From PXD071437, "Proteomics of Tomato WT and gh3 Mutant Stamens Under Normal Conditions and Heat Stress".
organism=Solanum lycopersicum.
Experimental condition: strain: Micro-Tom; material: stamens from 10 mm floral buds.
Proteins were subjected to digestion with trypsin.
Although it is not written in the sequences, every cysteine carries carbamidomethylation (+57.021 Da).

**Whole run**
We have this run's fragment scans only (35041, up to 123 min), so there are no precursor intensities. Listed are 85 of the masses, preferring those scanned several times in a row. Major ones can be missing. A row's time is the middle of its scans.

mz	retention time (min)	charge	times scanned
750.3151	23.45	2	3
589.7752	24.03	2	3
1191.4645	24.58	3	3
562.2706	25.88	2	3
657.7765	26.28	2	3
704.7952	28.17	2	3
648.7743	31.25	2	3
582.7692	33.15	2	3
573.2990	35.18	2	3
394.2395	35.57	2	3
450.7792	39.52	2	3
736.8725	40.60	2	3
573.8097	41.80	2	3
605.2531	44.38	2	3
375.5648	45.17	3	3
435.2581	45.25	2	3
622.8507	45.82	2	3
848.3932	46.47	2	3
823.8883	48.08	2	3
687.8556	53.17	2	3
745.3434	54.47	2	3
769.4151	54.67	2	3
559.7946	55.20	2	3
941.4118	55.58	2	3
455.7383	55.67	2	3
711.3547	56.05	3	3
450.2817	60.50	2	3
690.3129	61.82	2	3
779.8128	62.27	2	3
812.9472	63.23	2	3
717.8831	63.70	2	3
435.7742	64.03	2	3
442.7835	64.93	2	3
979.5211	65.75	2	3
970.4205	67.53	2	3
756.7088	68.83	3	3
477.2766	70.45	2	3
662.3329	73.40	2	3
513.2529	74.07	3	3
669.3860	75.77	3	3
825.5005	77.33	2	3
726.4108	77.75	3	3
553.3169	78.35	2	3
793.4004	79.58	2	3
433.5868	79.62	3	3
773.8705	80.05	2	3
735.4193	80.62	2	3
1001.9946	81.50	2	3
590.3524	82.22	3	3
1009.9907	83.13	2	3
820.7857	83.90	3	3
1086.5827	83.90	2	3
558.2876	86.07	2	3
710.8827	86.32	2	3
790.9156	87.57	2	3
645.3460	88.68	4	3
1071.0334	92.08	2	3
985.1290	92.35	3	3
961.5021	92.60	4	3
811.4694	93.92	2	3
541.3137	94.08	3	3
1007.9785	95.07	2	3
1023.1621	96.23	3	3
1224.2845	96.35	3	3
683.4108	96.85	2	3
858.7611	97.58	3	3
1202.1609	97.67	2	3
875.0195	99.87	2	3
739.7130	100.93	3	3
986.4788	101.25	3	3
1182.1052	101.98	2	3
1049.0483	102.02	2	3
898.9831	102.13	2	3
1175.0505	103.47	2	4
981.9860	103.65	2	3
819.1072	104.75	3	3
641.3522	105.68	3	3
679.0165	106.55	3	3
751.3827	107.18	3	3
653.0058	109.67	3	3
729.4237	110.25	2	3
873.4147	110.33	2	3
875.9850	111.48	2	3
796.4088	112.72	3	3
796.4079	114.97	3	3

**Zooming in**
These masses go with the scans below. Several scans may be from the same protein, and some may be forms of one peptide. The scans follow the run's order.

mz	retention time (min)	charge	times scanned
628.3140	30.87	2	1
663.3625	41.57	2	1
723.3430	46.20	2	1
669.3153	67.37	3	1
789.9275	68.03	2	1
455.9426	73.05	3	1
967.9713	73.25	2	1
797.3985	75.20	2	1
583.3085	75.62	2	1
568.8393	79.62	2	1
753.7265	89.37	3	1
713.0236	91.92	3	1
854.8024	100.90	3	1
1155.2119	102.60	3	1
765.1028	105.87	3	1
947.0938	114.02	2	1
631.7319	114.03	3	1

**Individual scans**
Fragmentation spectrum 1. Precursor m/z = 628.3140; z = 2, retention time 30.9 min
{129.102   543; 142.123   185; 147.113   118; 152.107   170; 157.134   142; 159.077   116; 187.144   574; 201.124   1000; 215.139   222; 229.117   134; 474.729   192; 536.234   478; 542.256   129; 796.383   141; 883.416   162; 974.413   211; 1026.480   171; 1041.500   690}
Candidate peptides:
- LTGTSSCLTTSK (good)
Protein: Uncharacterized protein (LOC101257885, A0A3Q7HUJ0)
Labelled peaks:
129.102: y1-H2O
147.113: y1
187.144: a2
215.139: b2
796.383: y7
883.416: y8
1041.500: y10

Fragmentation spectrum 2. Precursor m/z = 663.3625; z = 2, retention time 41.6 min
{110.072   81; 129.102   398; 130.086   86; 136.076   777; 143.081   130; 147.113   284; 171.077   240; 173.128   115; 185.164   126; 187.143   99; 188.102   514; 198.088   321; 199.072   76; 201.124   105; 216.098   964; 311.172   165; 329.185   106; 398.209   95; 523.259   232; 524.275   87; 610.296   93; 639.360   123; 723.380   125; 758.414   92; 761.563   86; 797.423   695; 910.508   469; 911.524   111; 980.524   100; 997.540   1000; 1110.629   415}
Candidate peptides:
- NTLSLSANHLQK (firm)
Protein: Dolichyl-diphosphooligosaccharide--protein glycosyltransferase subunit 2 (A0A3Q7H898)
Labelled peaks:
110.072: imm. H
129.102: y1-H2O
130.086: y1-NH3
147.113: y1
173.128: int LS-CO
188.102: a2
198.088: b2-H2O
199.072: b2-NH3
201.124: int LS
216.098: b2
311.172: b3-H2O
329.185: b3
398.209: b4-H2O
639.360: y5
797.423: y7
910.508: y8
980.524: y9-NH3
997.540: y9
1110.629: y10

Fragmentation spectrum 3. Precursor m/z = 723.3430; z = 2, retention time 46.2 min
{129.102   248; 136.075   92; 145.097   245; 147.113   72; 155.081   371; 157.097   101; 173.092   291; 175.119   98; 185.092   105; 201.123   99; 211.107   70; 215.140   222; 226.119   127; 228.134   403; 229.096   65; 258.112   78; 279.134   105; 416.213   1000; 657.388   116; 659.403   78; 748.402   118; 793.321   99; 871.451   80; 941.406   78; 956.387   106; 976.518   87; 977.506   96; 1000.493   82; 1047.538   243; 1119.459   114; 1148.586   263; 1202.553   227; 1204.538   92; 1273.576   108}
Candidate peptides:
- ATASDEDLNLPGDK (good)
Protein: Dolichyl-diphosphooligosaccharide--protein glycosyltransferase subunit 2 (A0A3Q7H898)
Labelled peaks:
129.102: y1-H2O
145.097: a2
147.113: y1
155.081: b2-H2O
173.092: b2
226.119: b3-H2O
228.134: int LN
416.213: y4
871.451: y8
1000.493: y9
1202.553: y11

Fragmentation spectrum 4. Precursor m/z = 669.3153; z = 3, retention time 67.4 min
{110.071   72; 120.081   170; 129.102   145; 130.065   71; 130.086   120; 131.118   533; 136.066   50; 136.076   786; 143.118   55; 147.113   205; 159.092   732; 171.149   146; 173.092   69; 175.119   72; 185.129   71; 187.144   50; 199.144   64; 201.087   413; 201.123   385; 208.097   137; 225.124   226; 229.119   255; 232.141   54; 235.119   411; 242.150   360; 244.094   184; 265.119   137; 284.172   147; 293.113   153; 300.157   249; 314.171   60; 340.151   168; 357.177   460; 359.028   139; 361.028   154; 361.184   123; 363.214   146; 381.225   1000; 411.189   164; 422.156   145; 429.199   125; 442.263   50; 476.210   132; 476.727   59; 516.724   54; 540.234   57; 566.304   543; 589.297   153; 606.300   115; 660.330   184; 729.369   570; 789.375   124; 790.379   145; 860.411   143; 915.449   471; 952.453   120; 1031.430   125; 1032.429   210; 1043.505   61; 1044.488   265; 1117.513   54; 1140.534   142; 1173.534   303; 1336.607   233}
Candidate peptides:
- LQDIAEYEEWYGQPHK (firm)
Protein: Probable N-acetyl-gamma-glutamyl-phosphate reductase, chloroplastic (NAGPR, K4B381)
Labelled peaks:
110.071: imm. H
129.102: y1-H2O
130.086: y1-NH3
136.076: imm. Y
147.113: y1
159.092: imm. W
173.092: int AE-CO
185.129: int IA
201.087: int AE
201.123: int DI-CO
225.124: b2-NH3
229.119: int DI
235.119: int PH
242.150: b2
244.094: int QD
265.119: int EY-CO
284.172: y2
293.113: int EY
300.157: int DIA
314.171: int IAE
340.151: b3-NH3
357.177: b3
363.214: y3-H2O
381.225: y3
422.156: int EYE
429.199: int DIAE
566.304: y5
729.369: y6
915.449: y7
1044.488: y8
1173.534: y9
1336.607: y10

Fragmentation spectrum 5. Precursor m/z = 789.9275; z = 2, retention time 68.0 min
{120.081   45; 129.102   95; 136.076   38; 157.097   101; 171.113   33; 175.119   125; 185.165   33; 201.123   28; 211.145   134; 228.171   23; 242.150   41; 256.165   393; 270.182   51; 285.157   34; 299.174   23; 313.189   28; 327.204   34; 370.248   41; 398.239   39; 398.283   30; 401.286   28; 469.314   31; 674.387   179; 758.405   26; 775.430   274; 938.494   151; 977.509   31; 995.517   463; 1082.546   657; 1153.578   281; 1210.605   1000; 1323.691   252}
Candidate peptides:
- VGVLGASGYTGSEIIR (firm)
Protein: Probable N-acetyl-gamma-glutamyl-phosphate reductase, chloroplastic (NAGPR, K4B381)
Labelled peaks:
129.102: a2
136.076: imm. Y
157.097: b2
171.113: int LG
175.119: y1
228.171: a3
242.150: int LGA
256.165: b3
270.182: int GVL
327.204: int GVLG
401.286: y3
674.387: y6
758.405: y7-NH3
775.430: y7
938.494: y8
977.509: y9-H2O
995.517: y9
1082.546: y10
1153.578: y11
1210.605: y12
1323.691: y13

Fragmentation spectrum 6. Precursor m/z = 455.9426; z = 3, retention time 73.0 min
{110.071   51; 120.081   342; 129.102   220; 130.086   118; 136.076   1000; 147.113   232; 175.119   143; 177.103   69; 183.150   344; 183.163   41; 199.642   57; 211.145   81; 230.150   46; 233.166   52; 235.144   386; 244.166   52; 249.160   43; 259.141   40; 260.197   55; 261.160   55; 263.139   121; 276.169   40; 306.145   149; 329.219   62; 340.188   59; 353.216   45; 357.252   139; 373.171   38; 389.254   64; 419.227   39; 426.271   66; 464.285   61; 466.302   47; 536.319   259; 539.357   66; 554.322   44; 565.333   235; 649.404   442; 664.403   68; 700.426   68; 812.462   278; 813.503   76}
Candidate peptides:
- TKVPIYVTGFIK (firm)
Protein: Dolichyl-diphosphooligosaccharide--protein glycosyltransferase subunit 2 (A0A3Q7H898)
Labelled peaks:
120.081: imm. F
129.102: y1-H2O
130.086: y1-NH3
136.076: imm. Y
147.113: y1
230.150: b2
260.197: y2
306.145: int TGF
329.219: b3
389.254: y3-H2O
419.227: int TGFI
426.271: b4
464.285: y4
539.357: b5
565.333: y5
664.403: y6

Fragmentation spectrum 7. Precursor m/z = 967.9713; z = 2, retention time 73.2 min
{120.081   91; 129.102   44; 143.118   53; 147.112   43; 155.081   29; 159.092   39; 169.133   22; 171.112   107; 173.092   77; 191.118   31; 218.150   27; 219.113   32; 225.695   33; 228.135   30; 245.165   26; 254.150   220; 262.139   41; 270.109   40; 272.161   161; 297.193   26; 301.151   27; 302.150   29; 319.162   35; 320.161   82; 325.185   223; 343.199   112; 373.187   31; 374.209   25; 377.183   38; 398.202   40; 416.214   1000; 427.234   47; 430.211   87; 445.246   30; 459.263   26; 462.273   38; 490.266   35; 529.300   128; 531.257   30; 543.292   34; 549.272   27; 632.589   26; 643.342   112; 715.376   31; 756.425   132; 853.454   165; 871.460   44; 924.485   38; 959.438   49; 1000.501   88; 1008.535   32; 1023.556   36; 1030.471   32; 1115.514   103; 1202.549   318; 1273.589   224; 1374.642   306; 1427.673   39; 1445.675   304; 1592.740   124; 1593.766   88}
Relative to scan 3, the neutral mass is about 489.26 Da heavier. Recurring here: that scan's y1, y4, y8, y9 and y11.
Candidate peptides:
- GITAFATASDEDLNLPGDK (firm)
Protein: Dolichyl-diphosphooligosaccharide--protein glycosyltransferase subunit 2 (A0A3Q7H898)
Labelled peaks:
120.081: imm. F
129.102: y1-H2O
143.118: a2
147.112: y1
155.081: int PG
171.112: b2
173.092: int TA
191.118: int AF-CO
219.113: int AF
228.135: int LN
254.150: b3-H2O
262.139: y2
270.109: int PGD
272.161: b3
301.151: y3-H2O
302.150: int TAF-H2O
319.162: y3
320.161: int TAF
325.185: b4-H2O
343.199: b4
398.202: y4-H2O
416.214: y4
462.273: a5
490.266: b5
529.300: y5
543.292: b6-H2O
643.342: y6
715.376: b8-H2O
756.425: y7
853.454: y8-H2O
871.460: y8
1000.501: y9
1115.514: y10
1202.549: y11
1273.589: y12
1374.642: y13
1427.673: y14-H2O
1445.675: y14
1592.740: y15

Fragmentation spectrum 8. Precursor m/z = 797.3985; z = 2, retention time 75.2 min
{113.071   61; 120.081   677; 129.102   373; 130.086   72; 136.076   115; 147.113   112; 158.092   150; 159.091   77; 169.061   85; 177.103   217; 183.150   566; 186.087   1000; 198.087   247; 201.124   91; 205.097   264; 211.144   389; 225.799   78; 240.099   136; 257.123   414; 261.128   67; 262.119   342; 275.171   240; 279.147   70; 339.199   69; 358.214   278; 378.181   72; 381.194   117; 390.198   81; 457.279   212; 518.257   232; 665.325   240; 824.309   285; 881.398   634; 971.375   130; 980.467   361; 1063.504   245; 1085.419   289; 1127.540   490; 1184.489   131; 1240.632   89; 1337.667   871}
Candidate peptides:
- NAAPLFVSEFGADQK (firm)
Protein: Uncharacterized protein (LOC101257885, A0A3Q7HUJ0)
Labelled peaks:
120.081: imm. F
129.102: y1-H2O
130.086: y1-NH3
147.113: y1
158.092: a2
169.061: b2-NH3
183.150: int PL-CO
186.087: b2
211.144: int PL
240.099: b3-NH3
257.123: b3
275.171: y2
358.214: int PLF
390.198: y3
457.279: int PLFV
518.257: y5
665.325: y6
881.398: y8
980.467: y9
1127.540: y10
1337.667: y12
Likely also present: GFGFVNFSDEDCAK, charge 2, m/z 796.84; its peaks: b2 205.097, b3 262.119, y3 378.181, y7 824.309, y8 971.375, y9 1085.419, y10 1184.489

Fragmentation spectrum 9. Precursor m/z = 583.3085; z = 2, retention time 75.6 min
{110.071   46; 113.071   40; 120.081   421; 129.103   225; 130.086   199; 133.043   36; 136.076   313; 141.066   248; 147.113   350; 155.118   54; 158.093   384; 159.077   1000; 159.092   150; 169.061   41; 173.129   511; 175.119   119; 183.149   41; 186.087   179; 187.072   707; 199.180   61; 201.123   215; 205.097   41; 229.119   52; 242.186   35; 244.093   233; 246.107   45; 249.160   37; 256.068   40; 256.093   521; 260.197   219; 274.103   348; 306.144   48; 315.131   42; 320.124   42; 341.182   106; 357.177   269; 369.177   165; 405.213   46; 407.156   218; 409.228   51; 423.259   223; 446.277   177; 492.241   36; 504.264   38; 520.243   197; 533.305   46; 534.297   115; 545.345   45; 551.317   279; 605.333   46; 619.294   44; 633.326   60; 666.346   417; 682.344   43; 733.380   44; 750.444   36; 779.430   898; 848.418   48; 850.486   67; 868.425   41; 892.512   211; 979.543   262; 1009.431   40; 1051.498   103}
Candidate peptides:
- DASIIDQYLK (firm)
Protein: Dolichyl-diphosphooligosaccharide--protein glycosyltransferase subunit 2 (A0A3Q7H898)
Labelled peaks:
129.103: y1-H2O
130.086: y1-NH3
136.076: imm. Y
147.113: y1
159.077: a2
169.061: b2-H2O
173.129: int SI-CO
187.072: b2
201.123: int SI
229.119: int ID
242.186: y2-H2O
244.093: int DQ
246.107: a3
256.093: b3-H2O
260.197: y2
274.103: b3
357.177: int IDQ
369.177: b4-H2O
405.213: int QYL
407.156: int DQY
423.259: y3
520.243: int IDQY
533.305: y4-H2O
534.297: y4-NH3
551.317: y4
666.346: y5
779.430: y6
892.512: y7
979.543: y8

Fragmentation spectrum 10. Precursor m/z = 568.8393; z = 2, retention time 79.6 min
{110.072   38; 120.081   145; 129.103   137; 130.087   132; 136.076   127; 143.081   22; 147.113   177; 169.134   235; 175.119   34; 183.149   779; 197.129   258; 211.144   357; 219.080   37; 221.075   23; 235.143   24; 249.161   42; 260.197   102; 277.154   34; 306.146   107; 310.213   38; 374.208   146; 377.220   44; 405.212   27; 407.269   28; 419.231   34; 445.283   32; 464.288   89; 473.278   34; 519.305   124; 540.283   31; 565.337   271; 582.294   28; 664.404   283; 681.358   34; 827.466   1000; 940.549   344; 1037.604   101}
Relative to scan 6, this peptide measures about 229.14 Da lighter. Recurring here: that scan's y1, y2, y4, y5 and y6. Moved by the same mass: scan 6's b4 to 197.129 (b2 here), b5 to 310.213 (b3 here).
Candidate peptides:
- VPIYVTGFIK (firm)
Protein: Dolichyl-diphosphooligosaccharide--protein glycosyltransferase subunit 2 (A0A3Q7H898)
Labelled peaks:
120.081: imm. F
129.103: y1-H2O
130.087: y1-NH3
136.076: imm. Y
147.113: y1
169.134: a2
183.149: int PI-CO
197.129: b2
211.144: int PI
249.161: int IY-CO
260.197: y2
277.154: int IY
306.146: int TGF
310.213: b3
374.208: int PIY
405.212: int VTGF
407.269: y3
419.231: int TGFI
445.283: a4
464.288: y4
473.278: b4
519.305: y9^2
565.337: y5
664.404: y6
827.466: y7
940.549: y8
1037.604: y9

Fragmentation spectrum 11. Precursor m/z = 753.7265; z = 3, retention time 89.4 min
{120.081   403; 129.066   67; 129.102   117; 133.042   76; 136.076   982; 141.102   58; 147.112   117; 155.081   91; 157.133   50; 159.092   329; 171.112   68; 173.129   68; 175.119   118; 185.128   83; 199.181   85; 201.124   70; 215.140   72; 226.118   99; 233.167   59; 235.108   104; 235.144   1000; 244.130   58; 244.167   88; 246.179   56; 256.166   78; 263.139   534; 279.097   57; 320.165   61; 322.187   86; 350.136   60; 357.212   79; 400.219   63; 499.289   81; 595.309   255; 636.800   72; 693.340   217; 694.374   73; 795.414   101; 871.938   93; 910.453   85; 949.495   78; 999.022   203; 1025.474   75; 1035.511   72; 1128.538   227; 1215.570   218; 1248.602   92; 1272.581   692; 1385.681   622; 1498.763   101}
Candidate peptides:
- YVVGVATAILGSGEFSKEEFR (firm)
Protein: Uncharacterized protein (A0A3Q7FL73)
Labelled peaks:
120.081: imm. F
136.076: imm. Y
157.133: int AI-CO
171.112: int VA
175.119: y1
185.128: int AI
226.118: y3^2
235.108: int FS
235.144: a2
244.130: int ATA
256.166: int VVG
263.139: b2
322.187: y2
357.212: int ATAI
636.800: y11^2
693.340: y12^2
795.414: y6
949.495: y18^2
999.022: y19^2
1128.538: y9
1215.570: y10
1272.581: y11
1385.681: y12
1498.763: y13

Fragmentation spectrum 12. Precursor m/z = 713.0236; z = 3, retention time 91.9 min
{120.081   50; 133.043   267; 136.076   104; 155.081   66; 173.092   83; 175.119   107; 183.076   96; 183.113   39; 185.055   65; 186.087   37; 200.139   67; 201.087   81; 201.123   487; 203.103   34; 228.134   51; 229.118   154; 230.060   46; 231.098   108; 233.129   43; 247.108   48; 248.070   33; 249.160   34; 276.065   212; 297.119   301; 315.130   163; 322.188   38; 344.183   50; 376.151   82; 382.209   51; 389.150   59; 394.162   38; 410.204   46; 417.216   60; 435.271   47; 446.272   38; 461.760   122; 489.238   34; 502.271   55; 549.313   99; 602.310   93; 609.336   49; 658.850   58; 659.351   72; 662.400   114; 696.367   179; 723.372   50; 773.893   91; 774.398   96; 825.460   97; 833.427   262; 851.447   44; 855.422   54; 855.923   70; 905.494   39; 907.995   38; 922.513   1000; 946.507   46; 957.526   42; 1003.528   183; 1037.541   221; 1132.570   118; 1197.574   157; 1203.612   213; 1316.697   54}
Candidate peptides:
- EANLYTEIAEGIHSYGITR (firm)
Protein: Probable N-acetyl-gamma-glutamyl-phosphate reductase, chloroplastic (NAGPR, K4B381)
Labelled peaks:
136.076: imm. Y
173.092: a2
175.119: y1
183.076: b2-H2O
201.087: b2
297.119: b3-H2O
315.130: b3
344.183: int TEI
376.151: int YTE-H2O
394.162: int YTE
410.204: b4-H2O
417.216: y7^2
446.272: y4
502.271: y9^2
602.310: y11^2
609.336: y5
658.850: y12^2
659.351: y12^2 13C
696.367: y6
723.372: y13^2
773.893: y14^2
774.398: y14^2 13C
833.427: y7
855.422: y15^2
855.923: y15^2 13C
946.507: y8
1003.528: y9
1132.570: y10
1203.612: y11
1316.697: y12

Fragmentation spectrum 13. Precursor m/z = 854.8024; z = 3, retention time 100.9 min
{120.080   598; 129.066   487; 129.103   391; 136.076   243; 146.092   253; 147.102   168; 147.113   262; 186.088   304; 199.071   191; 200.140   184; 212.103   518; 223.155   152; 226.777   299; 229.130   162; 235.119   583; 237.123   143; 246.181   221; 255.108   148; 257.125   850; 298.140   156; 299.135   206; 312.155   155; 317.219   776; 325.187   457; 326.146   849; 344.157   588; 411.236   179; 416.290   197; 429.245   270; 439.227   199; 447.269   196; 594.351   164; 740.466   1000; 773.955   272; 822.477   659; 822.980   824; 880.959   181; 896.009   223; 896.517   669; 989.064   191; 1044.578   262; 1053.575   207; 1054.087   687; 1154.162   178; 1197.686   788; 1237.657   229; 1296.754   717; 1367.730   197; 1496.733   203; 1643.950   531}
Candidate peptides:
- AGQSIESVFPHLVTQDLPNLVAVK (firm)
Protein: Probable N-acetyl-gamma-glutamyl-phosphate reductase, chloroplastic (NAGPR, K4B381)
Labelled peaks:
120.080: imm. F
129.066: b2
129.103: y1-H2O
147.113: y1
186.088: int GQ
212.103: int PN
229.130: a3
235.119: int PH
246.181: y2
257.125: b3
317.219: y3
325.187: int LPN
326.146: b4-H2O
344.157: b4
416.290: y4
439.227: b5-H2O
447.269: int PHLV
740.466: y7
773.955: y14^2
822.477: y15^2
822.980: y15^2 13C
896.009: y16^2
989.064: y18^2
1044.578: y19-H2O^2
1053.575: y19^2
1197.686: y11
1296.754: y12
1643.950: y15

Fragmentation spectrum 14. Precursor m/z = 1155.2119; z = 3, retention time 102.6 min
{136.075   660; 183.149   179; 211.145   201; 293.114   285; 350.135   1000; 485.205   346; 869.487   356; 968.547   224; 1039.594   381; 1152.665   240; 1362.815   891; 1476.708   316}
Candidate peptides:
- YEGYPSASMVDFACDTYGSPILAVSNLAVHTK (tentative)
Protein: Uncharacterized protein (A0A3Q7FL73), if the peptide is right
Labelled peaks:
136.075: imm. Y
183.149: int PI-CO
211.145: int PI
293.114: b2
350.135: b3
869.487: y8
968.547: y9
1039.594: y10
1152.665: y11
1362.815: y13

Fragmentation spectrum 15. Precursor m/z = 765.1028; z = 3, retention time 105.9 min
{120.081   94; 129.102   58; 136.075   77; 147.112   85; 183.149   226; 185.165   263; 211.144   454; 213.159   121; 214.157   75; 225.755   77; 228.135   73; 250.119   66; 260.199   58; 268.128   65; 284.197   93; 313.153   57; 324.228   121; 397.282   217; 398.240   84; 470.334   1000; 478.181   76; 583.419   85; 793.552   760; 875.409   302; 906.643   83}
Candidate peptides:
- LVANPGCYPTSVQLPLIPLIK (firm)
Protein: Probable N-acetyl-gamma-glutamyl-phosphate reductase, chloroplastic (NAGPR, K4B381)
Labelled peaks:
129.102: y1-H2O
136.075: imm. Y
147.112: y1
183.149: int LP-CO
185.165: a2
211.144: int LP
213.159: b2
228.135: int VQ
260.199: y2
284.197: b3
324.228: int LPL
397.282: y7^2
398.240: b4
470.334: y4
583.419: y5
793.552: y7
875.409: b8
906.643: y8

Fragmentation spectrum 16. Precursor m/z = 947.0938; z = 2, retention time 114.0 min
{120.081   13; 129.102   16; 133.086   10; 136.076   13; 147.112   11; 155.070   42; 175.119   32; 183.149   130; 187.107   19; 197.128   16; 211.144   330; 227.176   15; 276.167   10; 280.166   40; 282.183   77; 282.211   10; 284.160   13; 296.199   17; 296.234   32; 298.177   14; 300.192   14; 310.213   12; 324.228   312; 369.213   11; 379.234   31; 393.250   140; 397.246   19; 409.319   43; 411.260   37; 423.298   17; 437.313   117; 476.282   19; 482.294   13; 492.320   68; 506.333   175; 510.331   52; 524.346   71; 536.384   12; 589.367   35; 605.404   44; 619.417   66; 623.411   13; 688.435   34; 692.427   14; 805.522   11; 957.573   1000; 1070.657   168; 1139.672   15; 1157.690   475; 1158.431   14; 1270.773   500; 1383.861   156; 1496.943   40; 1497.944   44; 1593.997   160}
Candidate peptides:
- VSIPLILSLPTAVLSLTR (firm)
Protein: Dolichyl-diphosphooligosaccharide--protein glycosyltransferase subunit 2 (A0A3Q7H898)
Labelled peaks:
175.119: y1
183.149: int IP-CO
187.107: b2
211.144: int IP
227.176: int LI
276.167: y2
280.166: int SIP-H2O
282.183: b3-H2O
298.177: int SIP
300.192: b3
324.228: int IPL
369.213: int PTAV
379.234: b4-H2O
397.246: b4
411.260: int SIPL
437.313: int IPLI
476.282: y4
482.294: int PTAVL
492.320: b5-H2O
510.331: b5
524.346: int PLILS
589.367: y5
605.404: b6-H2O
623.411: b6
688.435: y6
692.427: y13^2
805.522: b8-H2O
957.573: y9
1070.657: y10
1139.672: y11-H2O
1157.690: y11
1270.773: y12
1383.861: y13
1496.943: y14
1497.944: y14 13C
1593.997: y15

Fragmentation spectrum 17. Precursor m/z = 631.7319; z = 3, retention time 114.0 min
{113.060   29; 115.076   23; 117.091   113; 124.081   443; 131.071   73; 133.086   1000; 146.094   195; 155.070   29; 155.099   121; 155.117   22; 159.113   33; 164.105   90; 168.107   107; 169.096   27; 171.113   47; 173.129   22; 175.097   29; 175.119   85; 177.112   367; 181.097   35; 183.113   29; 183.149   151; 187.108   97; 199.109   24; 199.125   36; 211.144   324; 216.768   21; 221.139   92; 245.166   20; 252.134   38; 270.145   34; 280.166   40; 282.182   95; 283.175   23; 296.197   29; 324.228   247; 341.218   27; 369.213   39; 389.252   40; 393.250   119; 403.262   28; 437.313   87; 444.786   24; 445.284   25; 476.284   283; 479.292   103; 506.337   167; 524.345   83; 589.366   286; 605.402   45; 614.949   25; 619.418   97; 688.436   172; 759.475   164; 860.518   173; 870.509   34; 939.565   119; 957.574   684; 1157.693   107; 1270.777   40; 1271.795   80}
Same neutral mass as scan 16, at another charge and at about the same time. Shared peaks include that scan's b2, y1, y4, y5, y6, y9, y11 and y12.
Candidate peptides:
- VSIPLILSLPTAVLSLTR (firm)
Protein: Dolichyl-diphosphooligosaccharide--protein glycosyltransferase subunit 2 (A0A3Q7H898)
Labelled peaks:
159.113: a2
169.096: b2-H2O
175.119: y1
187.108: b2
252.134: int PTA-H2O
270.145: int PTA
282.182: b3-H2O
324.228: int IPL
369.213: int PTAV
389.252: y3
437.313: int IPLI
476.284: y4
479.292: y9^2
524.345: int PLILS
589.366: y5
605.402: b6-H2O
688.436: y6
759.475: y7
860.518: y8
939.565: y9-H2O
957.574: y9
1157.693: y11
1270.777: y12

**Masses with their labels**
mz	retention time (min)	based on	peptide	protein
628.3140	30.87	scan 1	LTGTSSCLTTSK	Uncharacterized protein (A0A3Q7HUJ0)
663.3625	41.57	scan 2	NTLSLSANHLQK	Dolichyl-diphosphooligosaccharide--protein glycosyltransferase subunit 2 (A0A3Q7H898)
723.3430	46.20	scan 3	ATASDEDLNLPGDK	Dolichyl-diphosphooligosaccharide--protein glycosyltransferase subunit 2 (A0A3Q7H898)
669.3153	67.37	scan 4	LQDIAEYEEWYGQPHK	NAGPR
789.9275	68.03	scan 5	VGVLGASGYTGSEIIR	NAGPR
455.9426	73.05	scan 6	TKVPIYVTGFIK	Dolichyl-diphosphooligosaccharide--protein glycosyltransferase subunit 2 (A0A3Q7H898)
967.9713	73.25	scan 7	GITAFATASDEDLNLPGDK	Dolichyl-diphosphooligosaccharide--protein glycosyltransferase subunit 2 (A0A3Q7H898)
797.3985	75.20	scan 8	NAAPLFVSEFGADQK	Uncharacterized protein (A0A3Q7HUJ0)
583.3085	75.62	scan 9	DASIIDQYLK	Dolichyl-diphosphooligosaccharide--protein glycosyltransferase subunit 2 (A0A3Q7H898)
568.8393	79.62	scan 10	VPIYVTGFIK	Dolichyl-diphosphooligosaccharide--protein glycosyltransferase subunit 2 (A0A3Q7H898)
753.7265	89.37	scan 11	YVVGVATAILGSGEFSKEEFR	Uncharacterized protein (A0A3Q7FL73)
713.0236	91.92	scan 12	EANLYTEIAEGIHSYGITR	NAGPR
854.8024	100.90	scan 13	AGQSIESVFPHLVTQDLPNLVAVK	NAGPR
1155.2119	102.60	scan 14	YEGYPSASMVDFACDTYGSPILAVSNLAVHTK (uncertain)	Uncharacterized protein (A0A3Q7FL73), if the peptide is right
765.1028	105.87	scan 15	LVANPGCYPTSVQLPLIPLIK	NAGPR
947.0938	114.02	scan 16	VSIPLILSLPTAVLSLTR	Dolichyl-diphosphooligosaccharide--protein glycosyltransferase subunit 2 (A0A3Q7H898)
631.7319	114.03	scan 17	VSIPLILSLPTAVLSLTR	Dolichyl-diphosphooligosaccharide--protein glycosyltransferase subunit 2 (A0A3Q7H898)

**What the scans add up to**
- Scans 1 and 8: 2 peptides of Uncharacterized protein (LOC101257885, A0A3Q7HUJ0). These scans cover residues 308-322 and 446-457 of its 536 residues.
- Scans 2, 3, 6, 7, 9, 10, 16 and 17: 7 peptides of Dolichyl-diphosphooligosaccharide--protein glycosyltransferase subunit 2 (A0A3Q7H898). These scans cover residues 35-53, 88-105, 138-147, 192-203 and 231-242 of its 470 residues.
- Scans 4, 5, 12, 13 and 15: 5 peptides of Probable N-acetyl-gamma-glutamyl-phosphate reductase, chloroplastic (NAGPR, K4B381). These scans cover residues 63-78, 97-120, 161-176, 201-221 and 247-265 of its 403 residues.